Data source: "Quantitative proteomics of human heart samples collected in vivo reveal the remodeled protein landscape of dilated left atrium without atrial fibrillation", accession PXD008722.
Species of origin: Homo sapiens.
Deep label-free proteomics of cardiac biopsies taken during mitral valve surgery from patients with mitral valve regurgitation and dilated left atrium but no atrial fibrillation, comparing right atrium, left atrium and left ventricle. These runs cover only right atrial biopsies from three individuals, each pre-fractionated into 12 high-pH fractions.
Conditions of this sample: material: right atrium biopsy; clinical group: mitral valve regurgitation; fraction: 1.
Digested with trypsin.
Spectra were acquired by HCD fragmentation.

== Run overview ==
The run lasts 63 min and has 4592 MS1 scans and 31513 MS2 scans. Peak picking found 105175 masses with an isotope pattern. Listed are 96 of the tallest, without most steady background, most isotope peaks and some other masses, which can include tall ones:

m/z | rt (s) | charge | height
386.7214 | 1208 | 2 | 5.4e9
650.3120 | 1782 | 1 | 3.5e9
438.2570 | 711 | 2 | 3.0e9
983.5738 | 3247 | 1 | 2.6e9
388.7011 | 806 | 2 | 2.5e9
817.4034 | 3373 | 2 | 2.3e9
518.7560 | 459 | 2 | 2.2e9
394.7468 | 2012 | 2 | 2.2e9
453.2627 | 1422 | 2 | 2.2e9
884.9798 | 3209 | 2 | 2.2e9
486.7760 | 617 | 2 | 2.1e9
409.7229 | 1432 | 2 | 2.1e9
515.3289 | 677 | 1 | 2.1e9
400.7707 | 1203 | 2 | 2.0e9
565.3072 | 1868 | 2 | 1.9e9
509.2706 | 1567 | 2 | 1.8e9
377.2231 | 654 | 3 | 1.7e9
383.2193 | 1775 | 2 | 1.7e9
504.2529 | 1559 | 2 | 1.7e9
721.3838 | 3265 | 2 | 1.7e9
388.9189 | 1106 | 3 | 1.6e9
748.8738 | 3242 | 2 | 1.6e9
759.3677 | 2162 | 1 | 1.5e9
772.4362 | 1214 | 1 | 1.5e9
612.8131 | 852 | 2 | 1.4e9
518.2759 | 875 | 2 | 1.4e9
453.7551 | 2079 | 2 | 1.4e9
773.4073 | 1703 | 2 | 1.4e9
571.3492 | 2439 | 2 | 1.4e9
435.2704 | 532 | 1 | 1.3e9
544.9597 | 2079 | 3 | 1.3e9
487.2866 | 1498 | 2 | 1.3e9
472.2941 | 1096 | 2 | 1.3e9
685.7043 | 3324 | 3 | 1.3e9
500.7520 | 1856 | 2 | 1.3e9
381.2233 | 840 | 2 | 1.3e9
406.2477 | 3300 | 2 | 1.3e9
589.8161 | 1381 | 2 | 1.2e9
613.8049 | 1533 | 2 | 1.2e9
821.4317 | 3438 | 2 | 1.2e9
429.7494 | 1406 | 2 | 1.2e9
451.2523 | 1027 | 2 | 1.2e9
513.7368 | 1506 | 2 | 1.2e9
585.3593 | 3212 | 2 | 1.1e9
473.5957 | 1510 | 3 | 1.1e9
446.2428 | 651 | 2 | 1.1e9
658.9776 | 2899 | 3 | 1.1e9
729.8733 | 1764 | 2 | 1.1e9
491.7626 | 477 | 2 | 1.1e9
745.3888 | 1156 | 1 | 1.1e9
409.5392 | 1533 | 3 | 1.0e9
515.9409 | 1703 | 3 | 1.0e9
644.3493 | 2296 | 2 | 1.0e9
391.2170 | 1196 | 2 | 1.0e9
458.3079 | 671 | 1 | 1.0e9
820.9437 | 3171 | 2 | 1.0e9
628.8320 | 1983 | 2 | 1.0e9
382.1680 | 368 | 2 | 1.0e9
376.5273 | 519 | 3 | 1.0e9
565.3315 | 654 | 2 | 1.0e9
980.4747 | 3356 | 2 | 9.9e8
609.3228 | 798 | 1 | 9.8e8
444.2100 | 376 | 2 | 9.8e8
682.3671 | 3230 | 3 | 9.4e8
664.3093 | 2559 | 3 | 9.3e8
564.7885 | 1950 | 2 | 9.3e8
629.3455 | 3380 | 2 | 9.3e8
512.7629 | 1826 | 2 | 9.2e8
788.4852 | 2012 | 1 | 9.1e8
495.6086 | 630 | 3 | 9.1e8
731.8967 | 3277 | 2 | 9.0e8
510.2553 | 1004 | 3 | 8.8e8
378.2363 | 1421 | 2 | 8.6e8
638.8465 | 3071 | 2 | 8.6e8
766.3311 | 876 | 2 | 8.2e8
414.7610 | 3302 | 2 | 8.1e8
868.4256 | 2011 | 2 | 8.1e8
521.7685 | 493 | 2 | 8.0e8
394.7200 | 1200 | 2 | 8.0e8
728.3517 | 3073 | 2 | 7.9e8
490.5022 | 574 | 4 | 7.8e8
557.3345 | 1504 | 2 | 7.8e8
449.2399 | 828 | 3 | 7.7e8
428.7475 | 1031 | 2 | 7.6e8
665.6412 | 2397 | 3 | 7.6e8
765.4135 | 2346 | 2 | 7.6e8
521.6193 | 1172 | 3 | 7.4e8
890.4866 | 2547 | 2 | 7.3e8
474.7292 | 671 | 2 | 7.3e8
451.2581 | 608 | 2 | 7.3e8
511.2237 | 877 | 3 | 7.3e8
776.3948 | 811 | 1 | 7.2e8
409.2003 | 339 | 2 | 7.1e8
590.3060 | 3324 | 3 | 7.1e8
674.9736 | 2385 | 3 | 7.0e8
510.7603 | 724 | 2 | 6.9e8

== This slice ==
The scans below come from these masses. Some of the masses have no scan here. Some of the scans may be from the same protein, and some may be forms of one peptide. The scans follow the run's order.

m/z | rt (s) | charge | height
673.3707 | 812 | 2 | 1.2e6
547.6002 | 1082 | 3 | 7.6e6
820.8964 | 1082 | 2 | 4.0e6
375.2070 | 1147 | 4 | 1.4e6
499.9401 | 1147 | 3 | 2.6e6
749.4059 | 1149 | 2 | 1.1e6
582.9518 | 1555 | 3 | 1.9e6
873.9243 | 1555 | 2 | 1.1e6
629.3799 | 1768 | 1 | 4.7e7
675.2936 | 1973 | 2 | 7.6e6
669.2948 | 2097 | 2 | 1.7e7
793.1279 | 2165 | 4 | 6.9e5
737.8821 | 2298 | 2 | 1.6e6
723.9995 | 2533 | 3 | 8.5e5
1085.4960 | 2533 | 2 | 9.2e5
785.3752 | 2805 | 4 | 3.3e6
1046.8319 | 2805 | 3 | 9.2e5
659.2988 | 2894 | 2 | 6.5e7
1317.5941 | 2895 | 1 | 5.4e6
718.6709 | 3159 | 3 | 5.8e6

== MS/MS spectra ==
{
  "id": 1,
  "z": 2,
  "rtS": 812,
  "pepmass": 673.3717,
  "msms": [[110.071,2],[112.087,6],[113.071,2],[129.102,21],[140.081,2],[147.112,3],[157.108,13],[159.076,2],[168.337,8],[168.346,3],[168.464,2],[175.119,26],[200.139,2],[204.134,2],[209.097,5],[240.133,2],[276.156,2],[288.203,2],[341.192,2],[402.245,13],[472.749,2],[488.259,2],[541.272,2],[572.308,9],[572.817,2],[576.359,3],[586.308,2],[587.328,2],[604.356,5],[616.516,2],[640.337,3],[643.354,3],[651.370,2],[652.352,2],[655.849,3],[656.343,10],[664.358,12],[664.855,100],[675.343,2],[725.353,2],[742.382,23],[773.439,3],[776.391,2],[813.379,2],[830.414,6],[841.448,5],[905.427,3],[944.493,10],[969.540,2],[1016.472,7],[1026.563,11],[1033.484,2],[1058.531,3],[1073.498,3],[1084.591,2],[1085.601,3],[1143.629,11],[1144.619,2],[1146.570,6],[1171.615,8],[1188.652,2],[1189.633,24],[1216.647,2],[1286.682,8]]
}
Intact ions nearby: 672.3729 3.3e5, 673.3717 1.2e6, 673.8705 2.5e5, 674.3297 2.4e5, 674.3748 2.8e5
Call: RYGKVPNENIR
Assignment confidence: very high
Protein: Histone-lysine N-methyltransferase SMYD1 (SMYD1, Q8NB12)
Fragment matches:
175.119,y1 +R
288.203,y2 +I
402.245,y3 +N
742.382,y6 +PNE
841.448,y7 +V
969.540,y8 +K
1026.563,y9 +G
1189.633,y10 +Y
604.356,b5
944.493,b8 +PNE
472.749,b8^2
1058.531,b9 +N
1171.615,b10 +I
586.308,b10^2
157.108,y1-18
725.353,y6-17
488.259,b4-17
587.328,b5-17
576.359,a5
1143.629,a10
664.358,prec-18^2
664.855,prec-17^2
112.087,Imm-R-17
Likely interfering peptide: AKLQTENGELSR/2 at m/z 673.36, with b2 200.139, y6 675.343, y8 905.427, y9 1033.484, y10 1146.570

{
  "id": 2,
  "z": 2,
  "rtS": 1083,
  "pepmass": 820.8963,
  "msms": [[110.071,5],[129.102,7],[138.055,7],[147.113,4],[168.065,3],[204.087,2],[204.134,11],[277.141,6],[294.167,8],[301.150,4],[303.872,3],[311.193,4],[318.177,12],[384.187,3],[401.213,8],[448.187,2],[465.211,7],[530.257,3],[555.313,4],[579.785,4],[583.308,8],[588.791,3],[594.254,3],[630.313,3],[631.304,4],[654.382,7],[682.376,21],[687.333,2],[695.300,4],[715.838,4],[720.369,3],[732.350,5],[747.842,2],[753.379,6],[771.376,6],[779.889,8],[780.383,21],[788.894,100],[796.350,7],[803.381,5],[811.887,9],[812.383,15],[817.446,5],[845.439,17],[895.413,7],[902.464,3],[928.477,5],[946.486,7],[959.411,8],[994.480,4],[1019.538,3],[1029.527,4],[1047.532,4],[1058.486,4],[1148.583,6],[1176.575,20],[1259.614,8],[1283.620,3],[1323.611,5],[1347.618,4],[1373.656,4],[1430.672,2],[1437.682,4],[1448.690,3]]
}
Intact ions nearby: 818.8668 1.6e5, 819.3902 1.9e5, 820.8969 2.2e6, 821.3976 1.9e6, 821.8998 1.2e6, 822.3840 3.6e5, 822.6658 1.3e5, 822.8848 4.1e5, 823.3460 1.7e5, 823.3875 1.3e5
Call: HRW(kyn)VVYTTEM(ox)NGK
Assignment confidence: high
Protein: NADH dehydrogenase [ubiquinone] 1 alpha subcomplex subunit 12 (NDUFA12, Q9UI09)
Fragment matches:
147.113,y1 +K
204.134,y2 +G
318.177,y3 +N
465.211,y4 +M(ox)
594.254,y5 +E
695.300,y6 +T
796.350,y7 +T
959.411,y8 +Y
1058.486,y9 +V
1347.618,y11 +W(kyn)V
294.167,b2 +HR
583.308,b4 +W(kyn)V
682.376,b5 +V
845.439,b6 +Y
946.486,b7 +T
1047.532,b8 +T
1176.575,b9 +E
588.791,b9^2
1323.611,b10 +M(ox)
747.842,b12^2 +NG
129.102,y1-18
301.150,y3-17
401.213,y4-64
448.187,y4-17
530.257,y5-64
631.304,y6-64
732.350,y7-64
895.413,y8-64
994.480,y9-64
1283.620,y11-64
277.141,b2-17
928.477,b7-18
1029.527,b8-18
579.785,b9-18^2
1259.614,b10-64
1373.656,b11-64
1430.672,b12-64
555.313,a4
654.382,a5
817.446,a6
1019.538,a8
1148.583,a9
788.894,prec-64^2
811.887,prec-18^2
812.383,prec-17^2
110.071,Imm-H

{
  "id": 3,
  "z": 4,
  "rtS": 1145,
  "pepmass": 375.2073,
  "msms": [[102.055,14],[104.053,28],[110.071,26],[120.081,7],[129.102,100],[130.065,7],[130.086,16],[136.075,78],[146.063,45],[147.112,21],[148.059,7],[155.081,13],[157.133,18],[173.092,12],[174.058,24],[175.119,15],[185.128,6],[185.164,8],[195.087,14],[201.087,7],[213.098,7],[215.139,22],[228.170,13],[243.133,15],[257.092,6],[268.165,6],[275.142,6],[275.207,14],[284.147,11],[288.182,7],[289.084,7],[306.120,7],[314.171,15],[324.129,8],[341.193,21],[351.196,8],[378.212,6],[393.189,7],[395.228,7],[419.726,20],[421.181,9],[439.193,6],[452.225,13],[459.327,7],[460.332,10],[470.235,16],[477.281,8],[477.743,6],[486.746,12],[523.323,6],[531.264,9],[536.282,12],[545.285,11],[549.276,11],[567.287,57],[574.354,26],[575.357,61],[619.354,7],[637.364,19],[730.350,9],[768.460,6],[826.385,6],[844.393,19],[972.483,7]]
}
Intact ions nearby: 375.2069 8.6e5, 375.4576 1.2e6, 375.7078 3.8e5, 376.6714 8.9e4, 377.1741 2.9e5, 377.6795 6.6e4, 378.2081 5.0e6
Call: IEAIVKNYPEGHK
Assignment confidence: very high
Protein: NADH dehydrogenase [ubiquinone] flavoprotein 2, mitochondrial (NDUFV2, P19404)
Fragment matches:
147.112,y1 +K
341.193,y3 +GH
470.235,y4 +E
567.287,y5 +P
284.147,y5^2
730.350,y6 +Y
844.393,y7 +N
972.483,y8 +K
486.746,y8^2
536.282,y9^2 +V
243.133,b2 +IE
314.171,b3 +A
768.460,b7
129.102,y1-18
130.086,y1-17
452.225,y4-18
549.276,y5-18
275.142,y5-18^2
826.385,y7-18
477.743,y8-18^2
215.139,a2
306.120,internal-EGH-18
324.129,internal-EGH
421.181,internal-PEGH
102.055,Imm-E
110.071,Imm-H
136.075,Imm-Y

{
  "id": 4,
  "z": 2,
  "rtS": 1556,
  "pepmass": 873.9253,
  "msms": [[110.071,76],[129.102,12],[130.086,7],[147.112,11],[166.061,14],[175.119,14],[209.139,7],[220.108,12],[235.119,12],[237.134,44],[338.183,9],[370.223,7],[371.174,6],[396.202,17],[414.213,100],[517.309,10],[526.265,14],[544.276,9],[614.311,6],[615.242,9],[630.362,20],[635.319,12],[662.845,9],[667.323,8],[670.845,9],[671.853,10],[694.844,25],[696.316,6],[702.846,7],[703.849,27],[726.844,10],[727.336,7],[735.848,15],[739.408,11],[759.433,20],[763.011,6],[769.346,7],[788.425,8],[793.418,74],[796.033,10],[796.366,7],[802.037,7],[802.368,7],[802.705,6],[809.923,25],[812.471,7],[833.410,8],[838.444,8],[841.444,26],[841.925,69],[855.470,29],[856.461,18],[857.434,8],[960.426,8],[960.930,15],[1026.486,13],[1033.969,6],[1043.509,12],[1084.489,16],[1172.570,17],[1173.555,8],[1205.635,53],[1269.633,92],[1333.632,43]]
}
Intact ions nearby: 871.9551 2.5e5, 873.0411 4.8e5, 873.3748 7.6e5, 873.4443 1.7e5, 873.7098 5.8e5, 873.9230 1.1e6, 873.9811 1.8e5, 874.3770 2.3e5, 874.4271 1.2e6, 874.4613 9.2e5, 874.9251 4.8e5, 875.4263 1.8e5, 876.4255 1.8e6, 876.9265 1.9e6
Call: LYHPNNAQLGM(ox)AVM(ox)R
Assignment confidence: high
Protein: Histone-lysine N-methyltransferase SMYD1 (SMYD1, Q8NB12)
Fragment matches:
175.119,y1 +R
696.316,y6
1333.632,y12
667.323,y12^2
735.848,y13^2 +H
414.213,b3 +LYH
526.265,b9^2
1269.633,y12-64
635.319,y12-64^2
703.849,y13-64^2
727.336,y13-17^2
396.202,b3-18
841.925,prec-64^2
110.071,Imm-H

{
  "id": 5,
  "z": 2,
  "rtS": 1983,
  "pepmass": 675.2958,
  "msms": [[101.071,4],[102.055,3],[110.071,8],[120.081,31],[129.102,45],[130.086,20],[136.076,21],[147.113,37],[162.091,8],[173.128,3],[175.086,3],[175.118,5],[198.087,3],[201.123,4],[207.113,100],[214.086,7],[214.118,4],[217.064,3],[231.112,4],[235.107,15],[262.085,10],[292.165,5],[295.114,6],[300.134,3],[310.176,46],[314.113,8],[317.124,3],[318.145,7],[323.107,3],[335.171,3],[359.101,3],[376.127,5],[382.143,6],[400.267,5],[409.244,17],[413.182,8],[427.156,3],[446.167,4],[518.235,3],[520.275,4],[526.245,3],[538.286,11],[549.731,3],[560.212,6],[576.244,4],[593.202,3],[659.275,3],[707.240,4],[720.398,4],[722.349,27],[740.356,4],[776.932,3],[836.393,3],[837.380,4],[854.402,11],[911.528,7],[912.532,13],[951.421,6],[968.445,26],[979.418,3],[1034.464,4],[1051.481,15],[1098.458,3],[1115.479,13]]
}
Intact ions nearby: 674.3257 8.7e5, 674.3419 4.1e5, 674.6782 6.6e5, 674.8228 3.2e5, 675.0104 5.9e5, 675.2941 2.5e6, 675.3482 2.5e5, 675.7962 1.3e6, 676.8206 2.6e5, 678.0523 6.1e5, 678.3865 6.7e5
Call: SFM(ox)NNW(ox)EVYK
Assignment confidence: high
Protein: ATP-dependent 6-phosphofructokinase, muscle type (PFKM, P08237)
Fragment matches:
147.113,y1 +K
310.176,y2 +Y
409.244,y3 +V
538.286,y4 +E
740.356,y5 +W(ox)
854.402,y6 +N
968.445,y7 +N
1115.479,y8 +M(ox)
235.107,b2 +SF
382.143,b3 +M(ox)
129.102,y1-18
130.086,y1-17
292.165,y2-18
520.275,y4-18
722.349,y5-18
836.393,y6-18
837.380,y6-17
951.421,y7-17
1051.481,y8-64
1098.458,y8-17
549.731,y8-17^2
318.145,b3-64
593.202,b5-17
207.113,a2
262.085,internal-M(ox)N
317.124,internal-NW(ox)
376.127,internal-M(ox)NN
446.167,internal-NW(ox)E
560.212,internal-NNW(ox)E
102.055,Imm-E
120.081,Imm-F
136.076,Imm-Y

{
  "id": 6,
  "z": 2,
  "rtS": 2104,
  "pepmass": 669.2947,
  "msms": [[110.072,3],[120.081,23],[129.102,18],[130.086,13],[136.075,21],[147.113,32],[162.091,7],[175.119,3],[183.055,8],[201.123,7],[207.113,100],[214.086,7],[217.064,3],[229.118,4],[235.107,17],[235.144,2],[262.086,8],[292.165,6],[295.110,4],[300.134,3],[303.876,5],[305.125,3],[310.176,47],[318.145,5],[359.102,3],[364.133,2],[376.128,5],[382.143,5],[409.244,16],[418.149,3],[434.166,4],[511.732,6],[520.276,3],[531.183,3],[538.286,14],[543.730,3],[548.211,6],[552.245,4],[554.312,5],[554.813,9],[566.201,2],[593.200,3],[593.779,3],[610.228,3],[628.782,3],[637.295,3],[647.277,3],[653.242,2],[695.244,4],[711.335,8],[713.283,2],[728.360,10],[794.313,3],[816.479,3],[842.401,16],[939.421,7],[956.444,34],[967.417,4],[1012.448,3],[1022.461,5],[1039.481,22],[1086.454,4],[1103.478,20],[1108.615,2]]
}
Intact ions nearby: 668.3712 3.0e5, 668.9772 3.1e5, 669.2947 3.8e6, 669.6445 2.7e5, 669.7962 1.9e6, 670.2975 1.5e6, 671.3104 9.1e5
Compared with scan 5, this peptide measures about 12.00 Da lighter. Recurring here: that scan's b2, b3, y1, y2, y3 and y4. Shifted by that mass: that scan's y5 to 728.360, y6 to 842.401, y7 to 956.444, y8 to 1103.478.
Call: SFM(ox)NNW(kyn)EVYK
Assignment confidence: high
Protein: ATP-dependent 6-phosphofructokinase, muscle type (PFKM, P08237)
Fragment matches:
147.113,y1 +K
310.176,y2 +Y
409.244,y3 +V
538.286,y4 +E
728.360,y5 +W(kyn)
842.401,y6 +N
956.444,y7 +N
1103.478,y8 +M(ox)
552.245,y8^2
235.107,b2 +SF
382.143,b3 +M(ox)
610.228,b5 +NN
129.102,y1-18
130.086,y1-17
292.165,y2-18
520.276,y4-18
711.335,y5-17
939.421,y7-17
1039.481,y8-64
1086.454,y8-17
543.730,y8-17^2
318.145,b3-64
364.133,b3-18
593.200,b5-17
207.113,a2
637.295,prec-64^2
201.123,internal-EV-28
229.118,internal-EV
262.086,internal-M(ox)N
295.110,internal-FM(ox)
305.125,internal-NW(kyn)
376.128,internal-M(ox)NN
434.166,internal-NW(kyn)E
548.211,internal-NNW(kyn)E
566.201,internal-M(ox)NNW(kyn)
120.081,Imm-F
136.075,Imm-Y

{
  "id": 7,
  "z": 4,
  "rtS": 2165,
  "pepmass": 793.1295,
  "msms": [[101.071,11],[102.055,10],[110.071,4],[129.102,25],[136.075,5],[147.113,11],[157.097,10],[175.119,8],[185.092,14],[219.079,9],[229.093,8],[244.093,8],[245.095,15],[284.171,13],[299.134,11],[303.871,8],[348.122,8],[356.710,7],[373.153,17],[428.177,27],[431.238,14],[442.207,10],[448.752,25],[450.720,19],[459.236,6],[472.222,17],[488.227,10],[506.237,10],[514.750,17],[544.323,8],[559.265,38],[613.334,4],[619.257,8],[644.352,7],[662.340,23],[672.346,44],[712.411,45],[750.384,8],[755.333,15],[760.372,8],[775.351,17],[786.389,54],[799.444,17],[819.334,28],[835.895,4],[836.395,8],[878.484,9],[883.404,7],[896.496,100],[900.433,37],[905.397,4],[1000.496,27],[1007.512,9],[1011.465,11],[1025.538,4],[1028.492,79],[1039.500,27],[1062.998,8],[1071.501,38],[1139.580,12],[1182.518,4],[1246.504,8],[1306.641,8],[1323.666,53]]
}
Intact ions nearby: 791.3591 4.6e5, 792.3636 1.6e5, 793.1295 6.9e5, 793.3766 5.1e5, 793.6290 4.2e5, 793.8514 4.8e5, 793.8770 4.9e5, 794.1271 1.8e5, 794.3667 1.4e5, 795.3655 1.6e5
Call: MREAALNNQPM(ox)QVM(ox)AEPSNEPSPALFHK
Assignment confidence: very high
Protein: Histone-lysine N-methyltransferase SMYD1 (SMYD1, Q8NB12)
Fragment matches:
147.113,y1 +K
284.171,y2 +H
431.238,y3 +F
544.323,y4 +L
712.411,y6 +PA
356.710,y6^2
799.444,y7 +S
896.496,y8 +P
448.752,y8^2
1025.538,y9 +E
1139.580,y10 +N
1323.666,y12 +PS
662.340,y12^2
835.895,y15^2 +M(ox)AE
1071.501,y19^2
488.227,b4
559.265,b5 +A
672.346,b6 +L
786.389,b7 +N
900.433,b8 +N
450.720,b8^2
1028.492,b9 +Q
514.750,b9^2
129.102,y1-18
878.484,y8-18
1306.641,y12-17
1039.500,y19-64^2
883.404,b8-17
442.207,b8-17^2
1011.465,b9-17
506.237,b9-17^2
644.352,a6
1000.496,a9
157.097,internal-PS-28
185.092,internal-PS
219.079,internal-M(ox)A
229.093,internal-NN
244.093,internal-NE
245.095,internal-PM(ox)
299.134,internal-PSN
348.122,internal-M(ox)AE
373.153,internal-QPM(ox)
428.177,internal-EPSN
472.222,internal-PM(ox)QV
613.334,internal-PSPALF
619.257,internal-PM(ox)QVM(ox)
101.071,Imm-Q
102.055,Imm-E
110.071,Imm-H
836.395,y15^2 iso1

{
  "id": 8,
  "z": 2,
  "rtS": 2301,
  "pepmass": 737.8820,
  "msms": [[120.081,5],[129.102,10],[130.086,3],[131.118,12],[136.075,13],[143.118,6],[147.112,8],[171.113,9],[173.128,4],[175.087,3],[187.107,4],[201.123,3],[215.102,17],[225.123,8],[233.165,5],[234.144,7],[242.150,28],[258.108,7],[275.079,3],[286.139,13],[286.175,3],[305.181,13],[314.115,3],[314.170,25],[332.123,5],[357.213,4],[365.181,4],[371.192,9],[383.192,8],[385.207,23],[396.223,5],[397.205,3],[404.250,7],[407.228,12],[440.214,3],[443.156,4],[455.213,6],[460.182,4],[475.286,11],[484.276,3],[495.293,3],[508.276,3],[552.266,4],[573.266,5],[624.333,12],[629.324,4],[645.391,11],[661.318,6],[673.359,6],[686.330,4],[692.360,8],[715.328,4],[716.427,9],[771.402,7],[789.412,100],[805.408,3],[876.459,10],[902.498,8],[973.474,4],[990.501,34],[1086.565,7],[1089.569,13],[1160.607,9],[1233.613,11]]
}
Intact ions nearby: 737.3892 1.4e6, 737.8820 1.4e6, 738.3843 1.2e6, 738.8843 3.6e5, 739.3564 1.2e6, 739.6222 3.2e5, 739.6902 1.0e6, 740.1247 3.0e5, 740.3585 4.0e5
Call: IQEW(ox)IPPSTPYK
Assignment confidence: high
Protein: NADH dehydrogenase [ubiquinone] 1 alpha subcomplex subunit 12 (NDUFA12, Q9UI09)
Fragment matches:
147.112,y1 +K
407.228,y3 +PY
508.276,y4 +T
692.360,y6 +PS
789.412,y7 +P
902.498,y8 +I
1233.613,y10 +EW(ox)
242.150,b2 +IQ
371.192,b3 +E
573.266,b4 +W(ox)
129.102,y1-18
130.086,y1-17
771.402,y7-18
1086.565,y9-18
225.123,b2-17
286.139,internal-PST
383.192,internal-PPST
460.182,internal-QEW(ox)
136.075,Imm-Y

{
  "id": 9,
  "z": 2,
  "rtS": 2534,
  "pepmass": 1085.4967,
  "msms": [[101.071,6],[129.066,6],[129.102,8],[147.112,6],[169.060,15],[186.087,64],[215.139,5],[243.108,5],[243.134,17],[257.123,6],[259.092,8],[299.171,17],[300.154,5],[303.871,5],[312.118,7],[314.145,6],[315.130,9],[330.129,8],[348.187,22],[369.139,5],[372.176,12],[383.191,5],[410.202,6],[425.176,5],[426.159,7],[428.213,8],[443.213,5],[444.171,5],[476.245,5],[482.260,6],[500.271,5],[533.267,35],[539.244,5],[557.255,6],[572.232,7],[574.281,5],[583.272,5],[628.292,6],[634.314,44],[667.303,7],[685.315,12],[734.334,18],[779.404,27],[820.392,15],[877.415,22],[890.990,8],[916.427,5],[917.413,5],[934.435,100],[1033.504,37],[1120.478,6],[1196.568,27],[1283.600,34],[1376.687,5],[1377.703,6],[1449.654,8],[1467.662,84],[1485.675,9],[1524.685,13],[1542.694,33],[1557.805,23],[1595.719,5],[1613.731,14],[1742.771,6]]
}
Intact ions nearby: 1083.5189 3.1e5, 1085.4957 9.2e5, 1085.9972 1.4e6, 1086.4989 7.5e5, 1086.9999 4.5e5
Call: GQIEEAGW(ox)SYVGGWTGQGGSK
Assignment confidence: high
Protein: ATP-dependent 6-phosphofructokinase, muscle type (PFKM, P08237)
Fragment matches:
147.112,y1 +K
348.187,y4 +GGS
476.245,y5 +Q
533.267,y6 +G
634.314,y7 +T
820.392,y8 +W
877.415,y9 +G
934.435,y10 +G
1033.504,y11 +V
1196.568,y12 +Y
1283.600,y13 +S
1485.675,y14 +W(ox)
1542.694,y15 +G
1613.731,y16 +A
1742.771,y17 +E
186.087,b2 +GQ
299.171,b3 +I
428.213,b4 +E
557.255,b5 +E
628.292,b6 +A
685.315,b7 +G
129.102,y1-18
916.427,y10-18
917.413,y10-17
1467.662,y14-18
734.334,y14-18^2
1524.685,y15-18
1595.719,y16-18
169.060,b2-17
410.202,b4-18
539.244,b5-18
667.303,b7-18
129.066,internal-AG
215.139,internal-IE-28
243.108,internal-GQG
243.134,internal-IE
259.092,internal-EE
312.118,internal-EEA-18
330.129,internal-EEA
372.176,internal-IEE
443.213,internal-IEEA
101.071,Imm-Q

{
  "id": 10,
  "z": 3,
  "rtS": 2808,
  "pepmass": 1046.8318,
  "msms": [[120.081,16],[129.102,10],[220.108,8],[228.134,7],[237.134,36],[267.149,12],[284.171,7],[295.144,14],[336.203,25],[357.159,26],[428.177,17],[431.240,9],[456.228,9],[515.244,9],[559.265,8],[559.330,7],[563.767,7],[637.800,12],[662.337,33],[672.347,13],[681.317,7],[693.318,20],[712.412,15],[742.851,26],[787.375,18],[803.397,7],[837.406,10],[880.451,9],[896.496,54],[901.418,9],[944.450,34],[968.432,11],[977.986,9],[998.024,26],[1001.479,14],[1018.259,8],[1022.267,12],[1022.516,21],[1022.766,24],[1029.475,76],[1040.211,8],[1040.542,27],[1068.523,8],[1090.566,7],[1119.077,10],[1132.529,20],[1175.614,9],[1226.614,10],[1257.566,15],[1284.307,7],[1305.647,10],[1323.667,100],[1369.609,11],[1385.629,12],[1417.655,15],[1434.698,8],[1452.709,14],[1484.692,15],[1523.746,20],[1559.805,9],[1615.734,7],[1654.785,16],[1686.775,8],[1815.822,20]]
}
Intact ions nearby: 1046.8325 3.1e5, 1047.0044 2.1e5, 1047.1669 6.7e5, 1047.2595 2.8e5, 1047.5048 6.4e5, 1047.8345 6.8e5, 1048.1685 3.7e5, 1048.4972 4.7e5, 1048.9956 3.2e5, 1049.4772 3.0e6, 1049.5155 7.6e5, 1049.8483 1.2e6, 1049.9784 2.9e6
Relative to scan 7, this peptide measures about 31.02 Da lighter. The peaks in common include scan 7's b5, b6, y2, y3, y6, y8, y12 and y12^2.
Call: MREAALN(deam)NQPMQVMAEPSNEPSPALFHK
Assignment confidence: high
Protein: Histone-lysine N-methyltransferase SMYD1 (SMYD1, Q8NB12)
Fragment matches:
284.171,y2 +HK
431.240,y3 +F
712.412,y6 +PAL
896.496,y8 +PS
1226.614,y11 +SNE
1323.667,y12 +P
662.337,y12^2
1452.709,y13 +E
1523.746,y14 +A
1654.785,y15 +M
559.265,b5
672.347,b6 +L
787.375,b7 +N(deam)
901.418,b8 +N
1029.475,b9 +Q
515.244,b9^2
563.767,b10^2 +P
1257.566,b11 +M
1385.629,b12 +Q
693.318,b12^2
1484.692,b13 +V
742.851,b13^2
1615.734,b14 +M
1686.775,b15 +A
1815.822,b16 +E
129.102,y1-18
1305.647,y12-18
1434.698,y13-18
1417.655,y26-17^2
1001.479,a9
228.134,internal-QV
357.159,internal-QPM
428.177,internal-EPSN
456.228,internal-PMQV
120.081,Imm-F

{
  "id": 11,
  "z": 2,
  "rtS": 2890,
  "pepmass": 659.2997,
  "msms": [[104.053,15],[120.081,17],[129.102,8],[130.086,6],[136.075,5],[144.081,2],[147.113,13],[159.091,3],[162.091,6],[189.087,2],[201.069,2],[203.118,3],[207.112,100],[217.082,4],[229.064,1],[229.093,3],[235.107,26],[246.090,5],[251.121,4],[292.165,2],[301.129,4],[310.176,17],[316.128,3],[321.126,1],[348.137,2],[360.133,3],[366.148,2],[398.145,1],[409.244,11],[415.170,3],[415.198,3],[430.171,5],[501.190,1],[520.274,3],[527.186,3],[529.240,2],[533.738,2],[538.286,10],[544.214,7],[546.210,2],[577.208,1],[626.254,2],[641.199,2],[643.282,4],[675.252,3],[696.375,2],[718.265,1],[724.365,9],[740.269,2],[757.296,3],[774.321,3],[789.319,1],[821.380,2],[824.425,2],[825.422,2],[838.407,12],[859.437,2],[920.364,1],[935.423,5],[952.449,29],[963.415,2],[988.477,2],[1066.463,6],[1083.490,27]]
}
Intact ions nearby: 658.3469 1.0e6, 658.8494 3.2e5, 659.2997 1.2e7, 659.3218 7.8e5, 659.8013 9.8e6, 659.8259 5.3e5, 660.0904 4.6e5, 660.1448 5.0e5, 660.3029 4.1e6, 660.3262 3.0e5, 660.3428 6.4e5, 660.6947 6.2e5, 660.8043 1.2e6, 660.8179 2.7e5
Compared with scan 5, the neutral mass is about 31.99 Da lighter. The peaks in common include scan 5's b2, y1, y2, y3 and y4. Moved by the same mass: that scan's y8 to 1083.490.
Call: SFMNNWEVYK
Assignment confidence: very high
Protein: ATP-dependent 6-phosphofructokinase, muscle type (PFKM, P08237)
Fragment matches:
147.113,y1 +K
310.176,y2 +Y
409.244,y3 +V
538.286,y4 +E
724.365,y5 +W
838.407,y6 +N
952.449,y7 +N
1083.490,y8 +M
235.107,b2 +SF
366.148,b3 +M
129.102,y1-18
130.086,y1-17
292.165,y2-18
520.274,y4-18
821.380,y6-17
935.423,y7-17
1066.463,y8-17
533.738,y8-17^2
348.137,b3-18
577.208,b5-17
207.112,a2
229.093,internal-NN
246.090,internal-MN
301.129,internal-NW
316.128,internal-WE
360.133,internal-MNN
415.170,internal-NNW
415.198,internal-WEV
430.171,internal-NWE
529.240,internal-NWEV
544.214,internal-NNWE
546.210,internal-MNNW
104.053,Imm-M
120.081,Imm-F
136.075,Imm-Y
159.091,Imm-W

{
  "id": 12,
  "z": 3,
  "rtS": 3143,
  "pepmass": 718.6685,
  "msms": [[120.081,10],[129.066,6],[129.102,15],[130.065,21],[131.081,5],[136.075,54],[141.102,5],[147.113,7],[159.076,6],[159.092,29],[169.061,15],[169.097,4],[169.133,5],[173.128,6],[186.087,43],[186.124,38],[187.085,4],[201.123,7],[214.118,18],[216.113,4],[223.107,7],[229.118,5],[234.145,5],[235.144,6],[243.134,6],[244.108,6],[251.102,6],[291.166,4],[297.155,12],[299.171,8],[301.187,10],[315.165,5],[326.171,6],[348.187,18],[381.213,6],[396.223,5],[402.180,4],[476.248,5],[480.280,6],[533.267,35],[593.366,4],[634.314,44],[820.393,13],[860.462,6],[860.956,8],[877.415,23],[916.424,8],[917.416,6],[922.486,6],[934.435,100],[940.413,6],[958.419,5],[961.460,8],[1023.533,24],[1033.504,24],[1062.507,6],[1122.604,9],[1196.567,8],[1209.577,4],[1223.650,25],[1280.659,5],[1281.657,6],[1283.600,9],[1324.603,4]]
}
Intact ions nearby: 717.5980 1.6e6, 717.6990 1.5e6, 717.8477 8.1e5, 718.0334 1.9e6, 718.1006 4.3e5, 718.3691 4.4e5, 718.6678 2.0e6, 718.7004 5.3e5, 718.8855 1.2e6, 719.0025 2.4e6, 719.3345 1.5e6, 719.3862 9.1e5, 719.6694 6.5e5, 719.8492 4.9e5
Relative to scan 9, this peptide measures about 16.00 Da lighter. The peaks in common include scan 9's y6, y7, y8, y9, y10, y11, y12 and y13.
Call: GQIEEAGWSYVGGWTGQGGSK
Assignment confidence: very high
Protein: ATP-dependent 6-phosphofructokinase, muscle type (PFKM, P08237)
Fragment matches:
147.113,y1 +K
234.145,y2 +S
291.166,y3 +G
348.187,y4 +G
476.248,y5 +Q
533.267,y6 +G
634.314,y7 +T
820.393,y8 +W
877.415,y9 +G
934.435,y10 +G
1033.504,y11 +V
1196.567,y12 +Y
1283.600,y13 +S
186.087,b2 +GQ
299.171,b3 +I
958.419,b9
129.102,y1-18
916.424,y10-18
917.416,y10-17
169.061,b2-17
940.413,b9-18
129.066,internal-AG
131.081,internal-TG-28
159.076,internal-TG
216.113,internal-GW-28
223.107,internal-SY-28
243.134,internal-IE
244.108,internal-GW
251.102,internal-SY
136.075,Imm-Y
159.092,Imm-W
Likely interfering peptide: NVTVTDVDIVFSK/2 at m/z 718.89, with b2 214.118, b3 315.165, y3 381.213, y4 480.280, y5 593.366, y8 922.486, y9 1023.533, y10 1122.604, y11 1223.650

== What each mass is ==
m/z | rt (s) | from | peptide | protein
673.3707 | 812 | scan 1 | RYGKVPNENIR | SMYD1
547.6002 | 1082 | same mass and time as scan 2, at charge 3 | HRW(kyn)VVYTTEM(ox)NGK | NDUFA12
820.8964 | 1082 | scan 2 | HRW(kyn)VVYTTEM(ox)NGK | NDUFA12
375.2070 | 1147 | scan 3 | IEAIVKNYPEGHK | NDUFV2
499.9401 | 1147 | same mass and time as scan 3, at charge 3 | IEAIVKNYPEGHK | NDUFV2
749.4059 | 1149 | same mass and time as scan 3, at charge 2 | IEAIVKNYPEGHK | NDUFV2
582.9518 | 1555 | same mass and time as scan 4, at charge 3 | LYHPNNAQLGM(ox)AVM(ox)R | SMYD1
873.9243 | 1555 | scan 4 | LYHPNNAQLGM(ox)AVM(ox)R | SMYD1
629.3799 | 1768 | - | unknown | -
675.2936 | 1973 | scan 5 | SFM(ox)NNW(ox)EVYK | PFKM
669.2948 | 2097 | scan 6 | SFM(ox)NNW(kyn)EVYK | PFKM
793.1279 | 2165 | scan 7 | MREAALNNQPM(ox)QVM(ox)AEPSNEPSPALFHK | SMYD1
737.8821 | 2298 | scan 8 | IQEW(ox)IPPSTPYK | NDUFA12
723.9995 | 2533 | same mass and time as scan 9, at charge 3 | GQIEEAGW(ox)SYVGGWTGQGGSK | PFKM
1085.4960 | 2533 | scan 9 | GQIEEAGW(ox)SYVGGWTGQGGSK | PFKM
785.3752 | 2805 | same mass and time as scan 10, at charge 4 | MREAALN(deam)NQPMQVMAEPSNEPSPALFHK | SMYD1
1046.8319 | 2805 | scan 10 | MREAALN(deam)NQPMQVMAEPSNEPSPALFHK | SMYD1
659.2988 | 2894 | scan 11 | SFMNNWEVYK | PFKM
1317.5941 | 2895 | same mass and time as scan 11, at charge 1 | SFMNNWEVYK | PFKM
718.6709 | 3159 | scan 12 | GQIEEAGWSYVGGWTGQGGSK | PFKM

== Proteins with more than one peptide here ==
- Scans 1, 4, 7 and 10: 3 peptides of Histone-lysine N-methyltransferase SMYD1 (SMYD1, Q8NB12). These scans cover residues 95-105, 384-398 and 461-488 of its 490 residues.
- Scans 2 and 8: 2 peptides of NADH dehydrogenase [ubiquinone] 1 alpha subcomplex subunit 12 (NDUFA12, Q9UI09). These scans cover residues 59-71 and 134-145 of its 145 residues.
- Scans 5, 6, 9, 11 and 12: 2 peptides of ATP-dependent 6-phosphofructokinase, muscle type (PFKM, P08237). These scans cover residues 377-386 and 446-466 of its 780 residues.